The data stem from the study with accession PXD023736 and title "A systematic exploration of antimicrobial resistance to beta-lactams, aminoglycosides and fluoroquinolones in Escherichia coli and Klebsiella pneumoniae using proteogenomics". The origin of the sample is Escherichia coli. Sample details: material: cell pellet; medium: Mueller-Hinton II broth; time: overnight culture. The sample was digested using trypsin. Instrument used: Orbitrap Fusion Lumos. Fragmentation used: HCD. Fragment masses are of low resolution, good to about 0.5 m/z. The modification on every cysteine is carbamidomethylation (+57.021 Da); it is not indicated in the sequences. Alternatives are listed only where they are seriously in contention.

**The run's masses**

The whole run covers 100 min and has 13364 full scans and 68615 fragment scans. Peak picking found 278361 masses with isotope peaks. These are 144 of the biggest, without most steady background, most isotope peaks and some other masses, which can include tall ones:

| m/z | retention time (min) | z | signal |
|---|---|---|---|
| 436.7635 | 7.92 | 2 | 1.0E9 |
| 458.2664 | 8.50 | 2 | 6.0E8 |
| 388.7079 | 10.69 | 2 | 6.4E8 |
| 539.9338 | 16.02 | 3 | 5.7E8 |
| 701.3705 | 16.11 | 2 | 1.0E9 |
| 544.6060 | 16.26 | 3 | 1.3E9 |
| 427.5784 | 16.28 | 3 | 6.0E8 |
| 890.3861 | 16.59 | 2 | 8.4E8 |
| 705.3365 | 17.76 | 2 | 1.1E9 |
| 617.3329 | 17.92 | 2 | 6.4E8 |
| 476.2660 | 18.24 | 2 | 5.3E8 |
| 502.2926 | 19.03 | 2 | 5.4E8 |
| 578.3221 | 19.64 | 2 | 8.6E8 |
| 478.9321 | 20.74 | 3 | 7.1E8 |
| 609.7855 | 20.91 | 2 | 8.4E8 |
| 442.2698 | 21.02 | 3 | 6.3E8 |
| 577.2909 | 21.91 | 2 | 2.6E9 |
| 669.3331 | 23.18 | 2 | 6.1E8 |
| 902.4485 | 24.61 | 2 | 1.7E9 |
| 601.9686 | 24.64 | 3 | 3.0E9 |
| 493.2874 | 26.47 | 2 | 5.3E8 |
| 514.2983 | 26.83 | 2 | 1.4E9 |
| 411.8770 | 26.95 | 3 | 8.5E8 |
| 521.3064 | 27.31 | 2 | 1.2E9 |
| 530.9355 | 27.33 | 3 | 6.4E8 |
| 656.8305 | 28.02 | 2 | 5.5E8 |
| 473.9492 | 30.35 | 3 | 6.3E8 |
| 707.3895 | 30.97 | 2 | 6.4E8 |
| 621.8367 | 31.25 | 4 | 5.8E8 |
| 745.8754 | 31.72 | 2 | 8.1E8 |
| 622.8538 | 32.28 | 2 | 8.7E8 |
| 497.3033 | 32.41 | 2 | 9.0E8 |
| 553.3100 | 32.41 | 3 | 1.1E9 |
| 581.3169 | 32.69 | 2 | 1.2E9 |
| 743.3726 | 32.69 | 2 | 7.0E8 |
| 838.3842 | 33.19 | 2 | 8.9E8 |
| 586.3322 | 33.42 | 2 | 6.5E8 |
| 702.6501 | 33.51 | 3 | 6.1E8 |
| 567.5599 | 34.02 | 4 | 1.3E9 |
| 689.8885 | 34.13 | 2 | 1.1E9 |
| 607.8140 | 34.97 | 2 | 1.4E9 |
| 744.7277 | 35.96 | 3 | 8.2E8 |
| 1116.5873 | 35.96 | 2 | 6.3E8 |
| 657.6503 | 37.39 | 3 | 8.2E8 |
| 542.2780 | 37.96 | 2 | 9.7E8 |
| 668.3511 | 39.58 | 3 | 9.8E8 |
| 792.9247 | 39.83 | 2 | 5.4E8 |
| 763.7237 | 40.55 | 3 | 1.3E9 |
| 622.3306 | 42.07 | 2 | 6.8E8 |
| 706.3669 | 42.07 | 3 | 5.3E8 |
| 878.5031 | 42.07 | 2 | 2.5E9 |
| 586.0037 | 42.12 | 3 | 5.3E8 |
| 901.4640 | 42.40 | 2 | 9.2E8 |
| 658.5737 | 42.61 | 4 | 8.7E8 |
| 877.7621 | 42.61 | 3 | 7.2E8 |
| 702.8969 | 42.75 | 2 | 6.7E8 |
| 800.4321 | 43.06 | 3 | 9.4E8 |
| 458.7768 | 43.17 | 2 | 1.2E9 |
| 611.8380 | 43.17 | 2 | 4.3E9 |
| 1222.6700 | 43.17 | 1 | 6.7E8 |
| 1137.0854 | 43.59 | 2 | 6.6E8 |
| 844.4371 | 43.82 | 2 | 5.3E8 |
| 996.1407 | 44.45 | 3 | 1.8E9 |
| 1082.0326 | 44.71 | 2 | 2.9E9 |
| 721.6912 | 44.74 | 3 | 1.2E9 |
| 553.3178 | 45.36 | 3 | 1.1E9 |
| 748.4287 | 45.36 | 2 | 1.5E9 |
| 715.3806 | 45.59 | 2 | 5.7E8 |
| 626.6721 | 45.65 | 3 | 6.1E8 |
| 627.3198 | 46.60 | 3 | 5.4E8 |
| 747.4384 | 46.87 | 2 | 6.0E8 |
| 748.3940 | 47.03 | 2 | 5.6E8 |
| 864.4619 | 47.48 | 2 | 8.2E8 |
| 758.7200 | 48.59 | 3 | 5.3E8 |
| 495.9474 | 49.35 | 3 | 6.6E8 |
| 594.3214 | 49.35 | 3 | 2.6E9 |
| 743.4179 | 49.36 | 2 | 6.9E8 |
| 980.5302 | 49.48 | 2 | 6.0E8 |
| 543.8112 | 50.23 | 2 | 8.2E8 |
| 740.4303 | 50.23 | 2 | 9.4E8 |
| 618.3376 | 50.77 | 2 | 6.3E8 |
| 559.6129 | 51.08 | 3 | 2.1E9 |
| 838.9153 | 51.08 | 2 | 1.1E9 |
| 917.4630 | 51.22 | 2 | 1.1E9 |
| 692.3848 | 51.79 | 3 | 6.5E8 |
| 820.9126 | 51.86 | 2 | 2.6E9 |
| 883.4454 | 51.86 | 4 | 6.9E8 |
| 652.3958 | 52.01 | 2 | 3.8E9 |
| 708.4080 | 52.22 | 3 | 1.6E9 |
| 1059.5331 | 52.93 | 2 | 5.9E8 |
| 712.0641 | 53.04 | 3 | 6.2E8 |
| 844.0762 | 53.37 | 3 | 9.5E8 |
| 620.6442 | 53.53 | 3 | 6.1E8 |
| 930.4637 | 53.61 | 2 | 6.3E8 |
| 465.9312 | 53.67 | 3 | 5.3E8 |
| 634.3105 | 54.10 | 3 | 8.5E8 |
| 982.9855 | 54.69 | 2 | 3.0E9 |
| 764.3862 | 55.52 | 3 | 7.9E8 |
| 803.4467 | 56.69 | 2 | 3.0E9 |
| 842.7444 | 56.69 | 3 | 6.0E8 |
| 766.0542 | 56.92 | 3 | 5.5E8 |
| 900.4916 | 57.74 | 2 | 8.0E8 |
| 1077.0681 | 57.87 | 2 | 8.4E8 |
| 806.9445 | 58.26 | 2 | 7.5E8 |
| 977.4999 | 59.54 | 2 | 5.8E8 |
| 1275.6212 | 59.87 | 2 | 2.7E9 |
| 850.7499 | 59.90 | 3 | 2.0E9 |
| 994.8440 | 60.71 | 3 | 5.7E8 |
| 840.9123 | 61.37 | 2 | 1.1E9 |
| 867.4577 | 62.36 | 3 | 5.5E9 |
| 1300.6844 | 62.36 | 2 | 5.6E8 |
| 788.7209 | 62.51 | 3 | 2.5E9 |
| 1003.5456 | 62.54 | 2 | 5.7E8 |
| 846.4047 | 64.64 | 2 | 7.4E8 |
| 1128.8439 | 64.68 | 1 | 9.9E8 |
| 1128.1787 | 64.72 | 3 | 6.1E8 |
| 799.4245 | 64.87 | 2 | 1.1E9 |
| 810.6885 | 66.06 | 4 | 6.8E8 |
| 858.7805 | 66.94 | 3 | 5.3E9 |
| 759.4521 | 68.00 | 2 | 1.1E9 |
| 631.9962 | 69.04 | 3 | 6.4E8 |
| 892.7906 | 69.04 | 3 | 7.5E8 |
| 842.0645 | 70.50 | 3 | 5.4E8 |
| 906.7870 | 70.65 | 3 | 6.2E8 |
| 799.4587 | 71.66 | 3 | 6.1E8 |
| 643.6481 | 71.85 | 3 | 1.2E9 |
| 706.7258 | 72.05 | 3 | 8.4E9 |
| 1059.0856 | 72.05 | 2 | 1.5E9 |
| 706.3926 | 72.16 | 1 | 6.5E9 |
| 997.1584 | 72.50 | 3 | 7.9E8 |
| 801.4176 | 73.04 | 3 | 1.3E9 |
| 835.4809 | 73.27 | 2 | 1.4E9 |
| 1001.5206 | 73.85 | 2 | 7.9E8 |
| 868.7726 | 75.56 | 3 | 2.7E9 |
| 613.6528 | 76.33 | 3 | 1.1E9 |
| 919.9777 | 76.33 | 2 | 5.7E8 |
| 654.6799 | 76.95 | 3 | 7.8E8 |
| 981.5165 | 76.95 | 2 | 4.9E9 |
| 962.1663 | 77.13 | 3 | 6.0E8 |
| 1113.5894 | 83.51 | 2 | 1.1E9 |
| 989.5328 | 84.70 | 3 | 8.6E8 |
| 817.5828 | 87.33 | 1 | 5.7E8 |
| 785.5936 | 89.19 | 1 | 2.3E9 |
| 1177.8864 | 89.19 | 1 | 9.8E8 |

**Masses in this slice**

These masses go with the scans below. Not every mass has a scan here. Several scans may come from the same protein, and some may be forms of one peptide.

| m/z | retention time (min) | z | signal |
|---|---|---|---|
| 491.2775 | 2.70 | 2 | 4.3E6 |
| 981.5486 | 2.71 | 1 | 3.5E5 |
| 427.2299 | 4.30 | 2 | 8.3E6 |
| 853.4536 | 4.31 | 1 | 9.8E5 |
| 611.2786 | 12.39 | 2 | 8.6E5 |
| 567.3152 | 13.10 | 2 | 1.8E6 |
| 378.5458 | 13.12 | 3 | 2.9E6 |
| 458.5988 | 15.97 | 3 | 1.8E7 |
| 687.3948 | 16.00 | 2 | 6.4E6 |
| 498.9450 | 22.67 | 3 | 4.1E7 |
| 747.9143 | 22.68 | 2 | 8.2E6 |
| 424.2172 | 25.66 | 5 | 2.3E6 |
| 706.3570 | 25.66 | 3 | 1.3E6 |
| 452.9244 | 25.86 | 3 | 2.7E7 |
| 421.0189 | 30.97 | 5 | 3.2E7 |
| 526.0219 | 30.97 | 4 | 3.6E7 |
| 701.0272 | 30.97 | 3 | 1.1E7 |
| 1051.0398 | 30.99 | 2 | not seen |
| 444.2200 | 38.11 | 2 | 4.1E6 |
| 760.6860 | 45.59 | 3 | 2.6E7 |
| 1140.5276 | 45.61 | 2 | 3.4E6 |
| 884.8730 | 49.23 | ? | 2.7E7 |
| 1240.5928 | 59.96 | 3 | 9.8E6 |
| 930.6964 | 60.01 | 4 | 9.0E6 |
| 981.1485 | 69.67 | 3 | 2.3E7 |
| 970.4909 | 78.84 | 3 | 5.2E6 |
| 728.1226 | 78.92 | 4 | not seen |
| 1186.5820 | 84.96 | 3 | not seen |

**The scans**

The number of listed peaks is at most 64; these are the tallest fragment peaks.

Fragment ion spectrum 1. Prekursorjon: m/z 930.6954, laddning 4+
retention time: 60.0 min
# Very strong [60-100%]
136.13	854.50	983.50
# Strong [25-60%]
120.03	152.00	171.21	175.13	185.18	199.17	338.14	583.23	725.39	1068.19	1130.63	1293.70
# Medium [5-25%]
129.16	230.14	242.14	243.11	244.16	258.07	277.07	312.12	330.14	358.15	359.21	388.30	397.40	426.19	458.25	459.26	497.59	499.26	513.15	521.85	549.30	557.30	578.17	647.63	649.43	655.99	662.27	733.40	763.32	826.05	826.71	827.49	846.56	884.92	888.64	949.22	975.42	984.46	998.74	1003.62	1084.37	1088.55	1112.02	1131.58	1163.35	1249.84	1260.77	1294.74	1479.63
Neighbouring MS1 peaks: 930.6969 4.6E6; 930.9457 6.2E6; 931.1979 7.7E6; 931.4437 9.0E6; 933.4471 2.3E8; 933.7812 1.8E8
Identified fragments: y1 +R at 175.13 | y2 +Y at 338.14 | y5 +CQV at 725.39 | y7 +EE at 983.50 | y8 +F at 1130.63 | y9 +Y at 1293.70 | y9++ at 647.63 | y11 +GE at 1479.63 | b2 +VV at 199.17 | b3 +M at 330.14 | b10++ at 521.85 | b3-H2O at 312.12 | b16-H2O++ at 827.49 | b19-H2O++ at 998.74 | a2 at 171.21 | y6 or b8 at 854.50 | Imm-F at 120.03 | Imm-Y at 136.13 | y7 isotope at 984.46 | y8 isotope at 1131.58 | y9 isotope at 1294.74
Possible sequences:
- VVMEKPLGTSLATSQEINDQVGEYFEECQVYR: 90%
From: Glucose-6-phosphate 1-dehydrogenase (zwf, P0AC53)

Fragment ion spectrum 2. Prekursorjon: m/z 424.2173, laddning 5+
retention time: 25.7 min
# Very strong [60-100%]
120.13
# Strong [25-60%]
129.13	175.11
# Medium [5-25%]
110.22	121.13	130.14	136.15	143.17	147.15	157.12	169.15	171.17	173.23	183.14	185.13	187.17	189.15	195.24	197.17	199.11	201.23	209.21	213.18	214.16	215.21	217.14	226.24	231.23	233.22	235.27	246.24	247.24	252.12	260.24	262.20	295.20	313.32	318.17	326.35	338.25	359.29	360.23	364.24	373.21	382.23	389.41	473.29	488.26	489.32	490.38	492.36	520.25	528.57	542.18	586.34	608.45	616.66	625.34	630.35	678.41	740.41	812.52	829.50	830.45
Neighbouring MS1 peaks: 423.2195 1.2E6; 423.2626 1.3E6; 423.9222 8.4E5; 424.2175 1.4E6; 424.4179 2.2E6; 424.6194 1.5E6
Identified fragments: y1 +R at 175.11 | y2 +A at 246.24 | y3 +I at 359.29 | y4 +E at 488.26 | y5 +H at 625.34 | y5++ at 313.32 | y6 +D at 740.41 | b2 +FM(+15.99) at 295.20 | b3 +S at 382.23 | y1-H2O at 157.12 | Imm-H at 110.22 | Imm-F at 120.13 | y3 isotope at 360.23 | y4 isotope at 489.32
Possible sequences:
- FM(+15.99)SLFDKHNKLDHEIAR: 99%
From: Uncharacterized protein YdcH (ydcH, P0ACW6)

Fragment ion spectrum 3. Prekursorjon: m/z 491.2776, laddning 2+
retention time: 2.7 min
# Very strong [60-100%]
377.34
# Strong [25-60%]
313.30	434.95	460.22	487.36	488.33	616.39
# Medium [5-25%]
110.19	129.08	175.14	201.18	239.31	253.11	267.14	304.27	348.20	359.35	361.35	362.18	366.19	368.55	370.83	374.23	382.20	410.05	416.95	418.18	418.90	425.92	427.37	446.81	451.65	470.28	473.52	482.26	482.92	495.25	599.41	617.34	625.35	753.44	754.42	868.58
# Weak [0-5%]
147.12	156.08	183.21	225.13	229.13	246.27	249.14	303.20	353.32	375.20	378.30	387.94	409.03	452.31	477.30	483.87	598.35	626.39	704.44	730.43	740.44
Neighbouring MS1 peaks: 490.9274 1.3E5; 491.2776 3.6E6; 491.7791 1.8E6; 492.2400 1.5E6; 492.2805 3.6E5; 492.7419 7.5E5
Identified fragments: y1 +K at 147.12 | y2 +R at 303.20 | y3 +A at 374.23 | y4 +I at 487.36 | y5 +E at 616.39 | y6 +H at 753.44 | y6++ at 377.34 | y7 +D at 868.58 | y7++ at 434.95 | b2 +LD at 229.13 | b3 +H at 366.19 | b4 +E at 495.25 | y1-H2O at 129.08 | y4-NH3 at 470.28 | y5-H2O at 598.35 | y5-NH3 at 599.41 | y7-H2O++ at 425.92 | b3-H2O at 348.20 | b4-H2O at 477.30 | a2 at 201.18 | precursor-H2O++ at 482.26 | Imm-H at 110.19 | y3 isotope at 375.20 | y5 isotope at 617.34 | y6 isotope at 754.42
Possible sequences:
- LDHEIARK: 99%
From: Uncharacterized protein YdcH (ydcH, P0ACW6)

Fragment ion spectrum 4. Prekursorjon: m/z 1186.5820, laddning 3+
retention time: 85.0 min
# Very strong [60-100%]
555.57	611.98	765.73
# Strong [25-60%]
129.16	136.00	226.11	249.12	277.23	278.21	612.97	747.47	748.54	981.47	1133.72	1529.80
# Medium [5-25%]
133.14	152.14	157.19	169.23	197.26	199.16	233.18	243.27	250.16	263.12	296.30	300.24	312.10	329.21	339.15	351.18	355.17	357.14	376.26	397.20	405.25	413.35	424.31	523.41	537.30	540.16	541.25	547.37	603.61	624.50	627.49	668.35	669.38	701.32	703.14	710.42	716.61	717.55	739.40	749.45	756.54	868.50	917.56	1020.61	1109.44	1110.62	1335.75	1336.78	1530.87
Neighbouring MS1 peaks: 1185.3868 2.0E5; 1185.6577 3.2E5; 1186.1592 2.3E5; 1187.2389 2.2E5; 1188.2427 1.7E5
Identified fragments: y4 at 547.37 | y6 +SI at 747.47 | y9 +SAD at 1020.61 | y10 +L at 1133.72 | y14 at 1529.80 | y14++ at 765.73 | b2 +DM(+15.99) at 263.12 | b3 +I at 376.26 | b7 at 868.50 | b8 +L at 981.47 | b9 +Q at 1109.44 | b9++ at 555.57 | b10++ +I at 611.98 | y1-H2O at 129.16 | y24-H2O++ at 1336.78 | b11++ or y12++ at 668.35 | y12 or b11 at 1335.75 | b9 isotope at 1110.62 | y14 isotope at 1530.87
Possible sequences:
- DM(+15.99)IQNHLLQILCMIAMSPPSDLSADSIRDEK: 90%
From: Glucose-6-phosphate 1-dehydrogenase (zwf, P0AC53)

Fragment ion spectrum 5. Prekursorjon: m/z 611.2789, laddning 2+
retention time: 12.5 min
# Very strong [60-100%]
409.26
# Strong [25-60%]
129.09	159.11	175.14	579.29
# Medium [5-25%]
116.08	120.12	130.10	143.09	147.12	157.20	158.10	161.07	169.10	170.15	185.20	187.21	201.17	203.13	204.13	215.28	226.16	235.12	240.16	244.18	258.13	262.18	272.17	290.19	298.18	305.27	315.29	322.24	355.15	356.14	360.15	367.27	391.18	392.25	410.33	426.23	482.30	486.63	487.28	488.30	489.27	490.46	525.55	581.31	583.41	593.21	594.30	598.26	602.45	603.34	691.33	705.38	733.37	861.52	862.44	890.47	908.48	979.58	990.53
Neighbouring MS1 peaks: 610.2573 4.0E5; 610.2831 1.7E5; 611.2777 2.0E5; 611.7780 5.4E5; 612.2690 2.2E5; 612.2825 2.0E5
Identified fragments: y1 +R at 175.14 | y3 +QG at 360.15 | y4 +E at 489.27 | y6 +ML at 733.37 | y6++ at 367.27 | y7 +E at 862.44 | y8 +Q at 990.53 | b4 at 488.30 | b7 +MLE at 861.52 | a2 at 203.13
Possible sequences:
- TEQEMLEQGR with an M+1 precursor: 90%
From: Hydroxymethylpyrimidine/phosphomethylpyrimidine kinase (thiD, P76422)

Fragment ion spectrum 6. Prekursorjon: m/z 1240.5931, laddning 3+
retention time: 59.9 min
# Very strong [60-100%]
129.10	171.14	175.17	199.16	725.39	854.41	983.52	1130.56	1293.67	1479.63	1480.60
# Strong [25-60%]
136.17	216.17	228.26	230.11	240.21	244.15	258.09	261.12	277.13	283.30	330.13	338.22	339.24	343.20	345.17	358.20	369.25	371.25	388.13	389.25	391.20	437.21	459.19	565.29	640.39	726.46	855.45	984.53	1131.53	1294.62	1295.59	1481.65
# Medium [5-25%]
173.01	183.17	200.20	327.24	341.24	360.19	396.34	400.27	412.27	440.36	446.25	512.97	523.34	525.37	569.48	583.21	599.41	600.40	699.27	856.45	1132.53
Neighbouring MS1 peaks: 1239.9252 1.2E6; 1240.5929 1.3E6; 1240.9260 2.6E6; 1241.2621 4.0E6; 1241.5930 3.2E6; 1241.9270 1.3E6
The same neutral mass as scan 1, in a different charge state and at about the same time. Recurring here: scan 1's b3, y1, y2, y5, y7, y8, y9 and y11.
Identified fragments: y1 +R at 175.17 | y2 +Y at 338.22 | y3 +V at 437.21 | y4 +Q at 565.29 | y4++ at 283.30 | y5 +C at 725.39 | y6 +E at 854.41 | y7 +E at 983.52 | y8 +F at 1130.56 | y9 +Y at 1293.67 | y11 +GE at 1479.63 | b2 +VV at 199.16 | b3 +M at 330.13 | b4 +E at 459.19 | b4++ at 230.11 | a2 at 171.14 | b11-H2O++ or b5-H2O at 569.48 | Imm-Y at 136.17 | y5 isotope at 726.46 | y6 isotope at 855.45 | y7 isotope at 984.53 | y8 isotope at 1131.53 | y9 isotope at 1294.62 | y11 isotope at 1480.60
Possible sequences:
- VVMEKPLGTSLATSQEINDQVGEYFEECQVYR: 90%
From: Glucose-6-phosphate 1-dehydrogenase (zwf, P0AC53)

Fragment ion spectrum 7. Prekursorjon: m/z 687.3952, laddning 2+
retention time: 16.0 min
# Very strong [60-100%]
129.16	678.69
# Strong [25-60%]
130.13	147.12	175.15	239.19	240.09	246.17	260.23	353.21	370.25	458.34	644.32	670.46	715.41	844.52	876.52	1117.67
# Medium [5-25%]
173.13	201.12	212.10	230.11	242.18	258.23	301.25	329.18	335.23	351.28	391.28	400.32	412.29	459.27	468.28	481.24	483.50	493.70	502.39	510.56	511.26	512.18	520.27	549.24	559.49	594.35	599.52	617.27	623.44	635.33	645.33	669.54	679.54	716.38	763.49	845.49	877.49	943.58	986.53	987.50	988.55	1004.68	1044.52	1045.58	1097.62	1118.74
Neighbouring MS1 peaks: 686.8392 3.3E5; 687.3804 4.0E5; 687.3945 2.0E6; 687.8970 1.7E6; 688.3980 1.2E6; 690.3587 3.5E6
Identified fragments: y1 +K at 147.12 | y2 +L at 260.23 | y3 +M at 391.28 | y4 +E at 520.27 | y5 +D at 635.33 | y6 +K at 763.49 | y7 +L at 876.52 | y8 +Q at 1004.68 | y9 +L at 1117.67 | y9++ at 559.49 | y10++ +K at 623.44 | b3 +QKL at 370.25 | y1-H2O at 129.16 | y2-H2O at 242.18 | y8-H2O at 986.53 | y8-NH3 at 987.50 | b2-H2O at 239.19 | b3-NH3 at 353.21 | b4-NH3 at 481.24 | b5-NH3 at 594.35 | b9-NH3 at 1097.62 | precursor-H2O++ at 678.69 | y7 isotope at 877.49 | y9 isotope at 1118.74
Possible sequences:
- QKLQLKDEMLK: 99%
From: Uncharacterized protein YdcH (ydcH, P0ACW6)

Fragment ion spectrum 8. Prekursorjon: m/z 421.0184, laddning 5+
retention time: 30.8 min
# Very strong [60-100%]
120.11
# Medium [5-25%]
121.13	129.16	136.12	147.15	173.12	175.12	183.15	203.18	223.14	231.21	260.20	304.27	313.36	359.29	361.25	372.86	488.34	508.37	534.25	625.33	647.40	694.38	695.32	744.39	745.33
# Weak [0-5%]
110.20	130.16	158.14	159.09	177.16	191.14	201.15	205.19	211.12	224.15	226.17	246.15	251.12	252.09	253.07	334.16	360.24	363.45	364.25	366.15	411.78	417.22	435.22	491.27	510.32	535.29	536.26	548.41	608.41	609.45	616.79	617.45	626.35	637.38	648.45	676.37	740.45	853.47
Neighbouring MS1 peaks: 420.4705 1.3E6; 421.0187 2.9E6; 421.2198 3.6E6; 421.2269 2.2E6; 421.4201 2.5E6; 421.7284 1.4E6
Relative to scan 2, the neutral mass is about 15.99 Da lighter. Shared peaks include scan 2's y1, y2, y3, y4, y5 and y6. Shifted by that mass: scan 2's b3 to 366.15.
Identified fragments: y1 +R at 175.12 | y2 +A at 246.15 | y3 +I at 359.29 | y4 +E at 488.34 | y5 +H at 625.33 | y6 +D at 740.45 | y7 +L at 853.47 | y9++ +NK at 548.41 | b3 +FMS at 366.15 | a2 at 251.12 | Imm-H at 110.20 | Imm-F at 120.11
Possible sequences:
- FMSLFDKHNKLDHEIAR: 99%
From: Uncharacterized protein YdcH (ydcH, P0ACW6)

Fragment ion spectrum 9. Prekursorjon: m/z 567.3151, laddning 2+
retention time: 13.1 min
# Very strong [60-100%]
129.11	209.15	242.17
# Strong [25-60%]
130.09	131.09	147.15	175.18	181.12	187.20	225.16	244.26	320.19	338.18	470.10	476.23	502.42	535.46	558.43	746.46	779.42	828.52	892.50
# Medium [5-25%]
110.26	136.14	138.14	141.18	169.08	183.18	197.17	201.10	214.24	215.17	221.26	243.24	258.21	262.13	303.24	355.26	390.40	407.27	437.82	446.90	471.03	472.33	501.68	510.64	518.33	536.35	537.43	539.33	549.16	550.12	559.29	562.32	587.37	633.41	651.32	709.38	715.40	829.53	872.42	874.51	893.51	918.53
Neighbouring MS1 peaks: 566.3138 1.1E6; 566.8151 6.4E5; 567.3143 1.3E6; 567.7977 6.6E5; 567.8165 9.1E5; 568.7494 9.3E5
Identified fragments: y1 +K at 147.15 | y3 +M(+15.99)L at 407.27 | y5 +DE at 651.32 | y6 +K at 779.42 | y6++ at 390.40 | y7 +L at 892.50 | y7++ at 446.90 | b2 +LQ at 242.17 | b3 +L at 355.26 | y1-H2O at 129.11 | y4-H2O at 518.33 | b2-NH3 at 225.16 | b3-NH3 at 338.18 | b6-H2O at 709.38 | a2 at 214.24 | b7 or y7-H2O at 874.51 | precursor-H2O++ at 558.43 | y7 isotope at 893.51
Possible sequences:
- LQLKDEM(+15.99)LK: 99%
From: Uncharacterized protein YdcH (ydcH, P0ACW6)

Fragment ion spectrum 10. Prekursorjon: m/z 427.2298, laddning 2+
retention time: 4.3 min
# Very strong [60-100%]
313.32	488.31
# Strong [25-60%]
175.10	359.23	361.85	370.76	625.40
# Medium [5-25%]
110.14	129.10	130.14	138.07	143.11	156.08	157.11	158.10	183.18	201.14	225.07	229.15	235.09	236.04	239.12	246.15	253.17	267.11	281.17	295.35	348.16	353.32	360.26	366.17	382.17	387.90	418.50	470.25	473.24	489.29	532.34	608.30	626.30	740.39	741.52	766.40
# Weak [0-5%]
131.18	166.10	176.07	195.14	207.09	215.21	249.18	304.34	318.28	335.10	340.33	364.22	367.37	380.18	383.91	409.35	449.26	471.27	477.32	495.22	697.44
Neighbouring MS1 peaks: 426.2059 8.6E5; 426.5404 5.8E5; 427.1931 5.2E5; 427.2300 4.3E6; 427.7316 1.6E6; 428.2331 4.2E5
Relative to scan 3, this peptide measures about 128.10 Da lighter. Shared peaks include scan 3's b2, b3 and b4. Moved by the same mass: that scan's y2 to 175.10 (y1 here), y3 to 246.15 (y2 here), y4 to 359.23 (y3 here), y5 to 488.31 (y4 here), y6 to 625.40 (y5 here).
Identified fragments: y1 +R at 175.10 | y2 +A at 246.15 | y3 +I at 359.23 | y4 +E at 488.31 | y5 +H at 625.40 | y5++ at 313.32 | y6 +D at 740.39 | y6++ at 370.76 | b2 +LD at 229.15 | b3 +H at 366.17 | b4 +E at 495.22 | y1-H2O at 157.11 | y1-NH3 at 158.10 | y4-H2O at 470.25 | y6-H2O++ at 361.85 | b3-H2O at 348.16 | a2 at 201.14 | precursor-H2O++ at 418.50 | Imm-H at 110.14 | y3 isotope at 360.26 | y4 isotope at 489.29 | y5 isotope at 626.30 | y6 isotope at 741.52
Possible sequences:
- LDHEIAR: 99%
From: Uncharacterized protein YdcH (ydcH, P0ACW6)

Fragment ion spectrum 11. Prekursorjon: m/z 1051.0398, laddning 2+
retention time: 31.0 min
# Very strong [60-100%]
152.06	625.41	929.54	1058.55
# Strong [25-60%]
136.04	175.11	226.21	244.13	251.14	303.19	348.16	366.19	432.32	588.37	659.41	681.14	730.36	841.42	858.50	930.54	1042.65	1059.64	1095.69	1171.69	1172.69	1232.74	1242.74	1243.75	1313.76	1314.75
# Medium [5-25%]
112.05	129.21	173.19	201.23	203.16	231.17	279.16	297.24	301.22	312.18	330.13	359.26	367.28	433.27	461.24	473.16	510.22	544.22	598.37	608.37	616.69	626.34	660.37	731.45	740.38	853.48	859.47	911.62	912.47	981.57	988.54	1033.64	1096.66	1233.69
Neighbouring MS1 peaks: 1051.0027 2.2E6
Same neutral mass as scan 8, in a different charge state and at about the same time. Recurring here: that scan's b3, y1, y3, y5, y6 and y7.
Identified fragments: y1 +R at 175.11 | y3 +IA at 359.26 | y5 +HE at 625.41 | y6 +D at 740.38 | y7 +L at 853.48 | y8 +K at 981.57 | y9 +N at 1095.69 | y10 +H at 1232.74 | y11++ +K at 681.14 | b2 +FM at 279.16 | b3 +S at 366.19 | b5 +LF at 626.34 | b3-H2O at 348.16 | b4-H2O at 461.24 | b8-H2O at 988.54 | a2 at 251.14 | a5 at 598.37 | a7 at 841.42 | b5-H2O or y5-NH3 at 608.37 | y9 isotope at 1096.66 | y10 isotope at 1233.69
Possible sequences:
- FMSLFDKHNKLDHEIAR: 99%
From: Uncharacterized protein YdcH (ydcH, P0ACW6)

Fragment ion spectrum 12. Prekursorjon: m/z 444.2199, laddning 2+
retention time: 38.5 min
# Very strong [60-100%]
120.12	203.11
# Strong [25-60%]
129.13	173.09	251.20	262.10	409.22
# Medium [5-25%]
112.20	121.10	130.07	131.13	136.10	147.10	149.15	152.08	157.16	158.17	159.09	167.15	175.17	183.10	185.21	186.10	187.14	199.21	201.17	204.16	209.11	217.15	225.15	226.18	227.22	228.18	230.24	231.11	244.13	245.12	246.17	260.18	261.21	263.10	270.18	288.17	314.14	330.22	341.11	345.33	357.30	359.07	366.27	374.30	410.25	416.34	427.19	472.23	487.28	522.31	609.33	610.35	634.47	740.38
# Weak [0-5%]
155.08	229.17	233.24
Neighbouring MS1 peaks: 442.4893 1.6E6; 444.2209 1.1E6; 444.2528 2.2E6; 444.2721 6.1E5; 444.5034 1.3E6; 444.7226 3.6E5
Identified fragments: y1 +K at 147.10 | y2 +D at 262.10 | y3 +F at 409.22 | y4 +L at 522.31 | y5 +S at 609.33 | y6 +M at 740.38 | b3 +FMS at 366.27 | y1-H2O at 129.13 | y2-H2O at 244.13 | y2-NH3 at 245.12 | b2-H2O at 261.21 | a2 at 251.20 | y3 isotope at 410.25 | y5 isotope at 610.35
Possible sequences:
- FMSLFDK: 99%
From: Uncharacterized protein YdcH (ydcH, P0ACW6)

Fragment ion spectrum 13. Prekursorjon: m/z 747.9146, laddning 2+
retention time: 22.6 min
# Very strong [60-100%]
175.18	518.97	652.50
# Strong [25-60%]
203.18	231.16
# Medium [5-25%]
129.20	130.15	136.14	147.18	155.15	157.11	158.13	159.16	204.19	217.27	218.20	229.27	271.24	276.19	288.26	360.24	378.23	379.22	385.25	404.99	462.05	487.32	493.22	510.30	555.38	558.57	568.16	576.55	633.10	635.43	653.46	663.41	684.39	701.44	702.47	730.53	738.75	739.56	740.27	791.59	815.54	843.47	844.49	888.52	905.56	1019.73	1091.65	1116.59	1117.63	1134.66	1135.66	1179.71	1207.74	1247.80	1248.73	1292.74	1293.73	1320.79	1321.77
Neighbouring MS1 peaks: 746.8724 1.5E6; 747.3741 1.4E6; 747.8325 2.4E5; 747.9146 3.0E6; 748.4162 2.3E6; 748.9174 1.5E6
Identified fragments: y1 +R at 175.18 | y2 +L at 288.26 | y5 +PAV at 555.38 | y6 +P at 652.50 | y7++ +R at 404.99 | y9++ +NN at 518.97 | y10++ +D at 576.55 | y11++ +I at 633.10 | b2 +VM at 231.16 | b7 at 843.47 | b11 at 1207.74 | b12 +L at 1320.79 | y1-H2O at 157.11 | y2-NH3 at 271.24 | y6-NH3 at 635.43 | y7-NH3 at 791.59 | y8-NH3 at 905.56 | y10-NH3 at 1134.66 | y11-NH3 at 1247.80 | b10-NH3 at 1091.65 | a2 at 203.18 | a7 at 815.54 | a11 at 1179.71 | a12 at 1292.74 | y6 isotope at 653.46 | b7 isotope at 844.49 | y10-NH3 isotope at 1135.66 | y11-NH3 isotope at 1248.73 | b12 isotope at 1321.77
Possible sequences:
- VMIDNNRPPAVLR: 99%
From: Fructose-bisphosphate aldolase class 1 (fbaB, P0A991)

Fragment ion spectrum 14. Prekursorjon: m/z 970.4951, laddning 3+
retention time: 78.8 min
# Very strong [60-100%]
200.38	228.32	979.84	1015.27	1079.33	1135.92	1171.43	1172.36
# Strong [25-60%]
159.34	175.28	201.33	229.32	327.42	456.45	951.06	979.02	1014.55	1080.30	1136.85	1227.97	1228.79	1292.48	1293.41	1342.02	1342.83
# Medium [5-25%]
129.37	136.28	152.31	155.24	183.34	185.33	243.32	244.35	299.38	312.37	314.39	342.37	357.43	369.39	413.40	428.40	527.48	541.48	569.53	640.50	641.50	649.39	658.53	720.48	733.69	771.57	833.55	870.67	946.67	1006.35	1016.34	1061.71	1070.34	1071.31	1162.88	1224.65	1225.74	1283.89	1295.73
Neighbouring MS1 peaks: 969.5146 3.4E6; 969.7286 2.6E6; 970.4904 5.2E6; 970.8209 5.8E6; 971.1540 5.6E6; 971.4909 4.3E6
Identified fragments: y1 +R at 175.28 | y12 at 1295.73 | y14++ +VA at 733.69 | y18++ at 979.02 | y19++ +A at 1014.55 | y20++ +E at 1079.33 | y21++ +I at 1135.92 | y22++ +A at 1171.43 | y23++ +L at 1227.97 | y24++ +E at 1292.48 | y25++ +V at 1342.02 | b2 +NI at 228.32 | b3 +V at 327.42 | b4 +E at 456.45 | b5 +L at 569.53 | b6 +A at 640.50 | b20++ at 1061.71 | y2-NH3 at 314.39 | y6-NH3 at 658.53 | y7-NH3 at 771.57 | y20-H2O++ at 1070.34 | a2 at 200.38 | a3 at 299.38 | a4 at 428.40 | a5 at 541.48 | y16++ or y8-NH3 at 870.67 | Imm-Y at 136.28 | b6 isotope at 641.50
Possible sequences:
- NIVELAIEAGCNCVASTYGVLASVSRR: 90%
From: Fructose-bisphosphate aldolase class 1 (fbaB, P0A991)

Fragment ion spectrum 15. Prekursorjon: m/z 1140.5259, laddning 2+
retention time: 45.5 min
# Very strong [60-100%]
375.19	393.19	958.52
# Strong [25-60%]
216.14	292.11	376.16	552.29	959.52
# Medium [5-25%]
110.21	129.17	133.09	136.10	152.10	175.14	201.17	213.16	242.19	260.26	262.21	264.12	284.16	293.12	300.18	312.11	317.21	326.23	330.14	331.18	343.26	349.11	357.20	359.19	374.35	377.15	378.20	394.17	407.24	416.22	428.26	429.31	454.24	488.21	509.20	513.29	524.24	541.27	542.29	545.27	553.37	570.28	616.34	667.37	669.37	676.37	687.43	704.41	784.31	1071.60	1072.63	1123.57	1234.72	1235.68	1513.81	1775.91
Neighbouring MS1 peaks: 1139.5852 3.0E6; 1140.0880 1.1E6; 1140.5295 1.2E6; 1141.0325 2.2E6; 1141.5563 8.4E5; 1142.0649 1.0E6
Identified fragments: y1 +R at 175.14 | y4 +YVD at 552.29 | y5 +D at 667.37 | y8 +PGH at 958.52 | y9 +L at 1071.60 | y10 +Y at 1234.72 | b2 +CM at 292.11 | b3 +T at 393.19 | b3-H2O at 375.19 | b4-H2O at 488.21 | a1 at 133.09 | a2 at 264.12 | Imm-H at 110.21 | Imm-Y at 136.10 | b3-H2O isotope at 376.16 | b3 isotope at 394.17 | y4 isotope at 553.37 | y8 isotope at 959.52 | y9 isotope at 1072.63 | y10 isotope at 1235.68
Possible sequences:
- CMTIPSDQLYLPGHDYVDR: 90%
From: Fructose-bisphosphate aldolase class 1 (fbaB, P0A991)

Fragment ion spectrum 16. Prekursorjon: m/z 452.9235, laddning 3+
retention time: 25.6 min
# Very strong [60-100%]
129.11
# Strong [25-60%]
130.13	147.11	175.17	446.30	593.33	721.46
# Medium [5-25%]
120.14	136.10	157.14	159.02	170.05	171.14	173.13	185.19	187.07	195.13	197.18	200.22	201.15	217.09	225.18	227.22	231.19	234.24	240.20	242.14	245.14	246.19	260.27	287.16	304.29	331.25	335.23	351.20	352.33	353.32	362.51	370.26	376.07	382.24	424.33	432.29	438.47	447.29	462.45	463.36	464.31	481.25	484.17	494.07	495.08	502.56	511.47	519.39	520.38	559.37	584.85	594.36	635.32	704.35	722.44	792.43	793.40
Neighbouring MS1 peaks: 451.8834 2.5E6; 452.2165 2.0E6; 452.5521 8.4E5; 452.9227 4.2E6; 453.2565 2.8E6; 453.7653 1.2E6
Relative to scan 7, the neutral mass is about 17.03 Da lighter. Recurring here: that scan's y1, y2, y4, y5 and y9++. Moved by the same mass: that scan's b3 to 353.32.
Identified fragments: y1 +K at 147.11 | y2 +L at 260.27 | y4 +EM at 520.38 | y5 +D at 635.32 | y6++ +K at 382.24 | y9++ +LQL at 559.37 | b2 +(-17.03)-QK at 240.20 | b3 +L at 353.32 | b4 +Q at 481.25 | y1-H2O at 129.11 | b3-H2O at 335.23
Possible sequences:
- (-17.03)-QKLQLKDEMLK: 99%
From: Uncharacterized protein YdcH (ydcH, P0ACW6)

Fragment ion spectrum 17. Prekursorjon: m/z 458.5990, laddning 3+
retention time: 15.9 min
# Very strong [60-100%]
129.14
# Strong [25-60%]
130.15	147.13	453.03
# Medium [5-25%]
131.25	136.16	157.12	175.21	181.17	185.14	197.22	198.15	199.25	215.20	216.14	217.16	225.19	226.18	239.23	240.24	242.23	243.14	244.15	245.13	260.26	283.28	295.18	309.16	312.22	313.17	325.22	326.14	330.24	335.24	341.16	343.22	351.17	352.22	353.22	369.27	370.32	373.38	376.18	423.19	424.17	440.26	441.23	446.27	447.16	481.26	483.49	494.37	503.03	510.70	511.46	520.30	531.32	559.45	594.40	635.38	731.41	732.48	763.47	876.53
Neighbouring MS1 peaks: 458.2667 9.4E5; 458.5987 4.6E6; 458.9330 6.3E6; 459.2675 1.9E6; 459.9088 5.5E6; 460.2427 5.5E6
The same neutral mass as scan 7, at another charge and at about the same time. The peaks in common include scan 7's y1, y2, y4, y5, y6, y7 and y9++.
Identified fragments: y1 +K at 147.13 | y2 +L at 260.26 | y4 +EM at 520.30 | y5 +D at 635.38 | y6 +K at 763.47 | y7 +L at 876.53 | y8++ +Q at 503.03 | y9++ +L at 559.45 | y2-H2O at 242.23 | y5-H2O++ at 309.16 | b2-H2O at 239.23 | b2-NH3 at 240.24 | b3-H2O at 352.22 | b3-NH3 at 353.22 | b4-NH3 at 481.26 | b5-NH3 at 594.40 | b8-H2O++ at 483.49 | b2++ or y1-H2O at 129.14 | b3 or b6++ at 370.32 | precursor-H2O+++ at 453.03
Possible sequences:
- QKLQLKDEMLK: 99%
From: Uncharacterized protein YdcH (ydcH, P0ACW6)

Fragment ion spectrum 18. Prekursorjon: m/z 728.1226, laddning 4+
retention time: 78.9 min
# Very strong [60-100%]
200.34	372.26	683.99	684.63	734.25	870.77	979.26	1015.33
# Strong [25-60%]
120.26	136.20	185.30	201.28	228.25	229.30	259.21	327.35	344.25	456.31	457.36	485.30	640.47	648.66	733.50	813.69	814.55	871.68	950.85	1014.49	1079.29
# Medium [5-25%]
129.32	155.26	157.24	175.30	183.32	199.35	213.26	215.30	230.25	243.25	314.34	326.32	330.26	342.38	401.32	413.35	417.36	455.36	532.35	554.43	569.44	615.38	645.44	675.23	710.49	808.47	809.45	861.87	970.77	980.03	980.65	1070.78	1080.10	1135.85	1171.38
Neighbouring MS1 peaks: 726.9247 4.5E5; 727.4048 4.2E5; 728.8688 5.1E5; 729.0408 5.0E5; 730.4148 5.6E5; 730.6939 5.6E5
The same neutral mass as scan 14, in a different charge state and at about the same time. Shared peaks include scan 14's b6, y1, y14++, y18++, y19++, y20++, y21++ and y22++.
Identified fragments: y1 +R at 175.30 | y4++ +VSR at 259.21 | y10++ at 554.43 | y12++ +ST at 648.66 | y13++ +A at 683.99 | y14++ +V at 733.50 | y15++ +C at 813.69 | y16++ +N at 870.77 | y17++ +C at 950.85 | y18++ +G at 979.26 | y19++ +A at 1014.49 | y20++ +E at 1079.29 | y21++ +I at 1135.85 | y22++ +A at 1171.38 | b2 +NI at 228.25 | b3 +V at 327.35 | b4 +E at 456.31 | b5 +L at 569.44 | b6 +A at 640.47 | y2-NH3 at 314.34 | y3-NH3 at 401.32 | a2 at 200.34 | Imm-Y at 136.20
Possible sequences:
- NIVELAIEAGCNCVASTYGVLASVSRR: 99%
From: Fructose-bisphosphate aldolase class 1 (fbaB, P0A991)

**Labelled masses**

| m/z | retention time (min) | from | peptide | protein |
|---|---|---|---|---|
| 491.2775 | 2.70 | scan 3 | LDHEIARK | ydcH |
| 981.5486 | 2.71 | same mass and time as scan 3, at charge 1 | LDHEIARK | ydcH |
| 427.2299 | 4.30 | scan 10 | LDHEIAR | ydcH |
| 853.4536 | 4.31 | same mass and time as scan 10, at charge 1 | LDHEIAR | ydcH |
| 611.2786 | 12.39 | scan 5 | TEQEMLEQGR with an M+1 precursor | thiD |
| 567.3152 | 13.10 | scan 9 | LQLKDEM(+15.99)LK | ydcH |
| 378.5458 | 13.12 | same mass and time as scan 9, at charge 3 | LQLKDEM(+15.99)LK | ydcH |
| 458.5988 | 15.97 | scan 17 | QKLQLKDEMLK | ydcH |
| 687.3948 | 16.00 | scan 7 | QKLQLKDEMLK | ydcH |
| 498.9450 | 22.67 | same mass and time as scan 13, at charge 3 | VMIDNNRPPAVLR | fbaB |
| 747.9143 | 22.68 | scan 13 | VMIDNNRPPAVLR | fbaB |
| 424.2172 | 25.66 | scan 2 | FM(+15.99)SLFDKHNKLDHEIAR | ydcH |
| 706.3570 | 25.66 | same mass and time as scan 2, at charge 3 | FM(+15.99)SLFDKHNKLDHEIAR | ydcH |
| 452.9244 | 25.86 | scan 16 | (-17.03)-QKLQLKDEMLK | ydcH |
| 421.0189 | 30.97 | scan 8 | FMSLFDKHNKLDHEIAR | ydcH |
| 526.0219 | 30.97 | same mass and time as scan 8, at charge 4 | FMSLFDKHNKLDHEIAR | ydcH |
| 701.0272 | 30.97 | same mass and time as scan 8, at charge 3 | FMSLFDKHNKLDHEIAR | ydcH |
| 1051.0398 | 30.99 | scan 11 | FMSLFDKHNKLDHEIAR | ydcH |
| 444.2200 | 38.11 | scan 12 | FMSLFDK | ydcH |
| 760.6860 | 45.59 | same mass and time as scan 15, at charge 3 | CMTIPSDQLYLPGHDYVDR | fbaB |
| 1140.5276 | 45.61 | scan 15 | CMTIPSDQLYLPGHDYVDR | fbaB |
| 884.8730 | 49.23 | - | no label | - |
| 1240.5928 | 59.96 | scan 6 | VVMEKPLGTSLATSQEINDQVGEYFEECQVYR | zwf |
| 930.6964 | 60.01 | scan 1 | VVMEKPLGTSLATSQEINDQVGEYFEECQVYR | zwf |
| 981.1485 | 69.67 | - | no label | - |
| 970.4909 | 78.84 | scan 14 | NIVELAIEAGCNCVASTYGVLASVSRR | fbaB |
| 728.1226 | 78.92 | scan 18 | NIVELAIEAGCNCVASTYGVLASVSRR | fbaB |
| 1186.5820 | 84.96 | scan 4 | DM(+15.99)IQNHLLQILCMIAMSPPSDLSADSIRDEK | zwf |

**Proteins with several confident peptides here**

- Scans 1, 4 and 6: 2 peptides of Glucose-6-phosphate 1-dehydrogenase (zwf, P0AC53). These scans cover residues 143-174 and 234-264 of its 491 residues.
- Scans 2, 3, 7, 8, 9, 10, 11, 12, 16 and 17: 6 peptides of Uncharacterized protein YdcH (ydcH, P0ACW6). These scans cover residues 19-36 and 54-64 of its 74 residues.
- Scans 13, 14, 15 and 18: 3 peptides of Fructose-bisphosphate aldolase class 1 (fbaB, P0A991). These scans cover residues 20-51 and 96-122 of its 350 residues.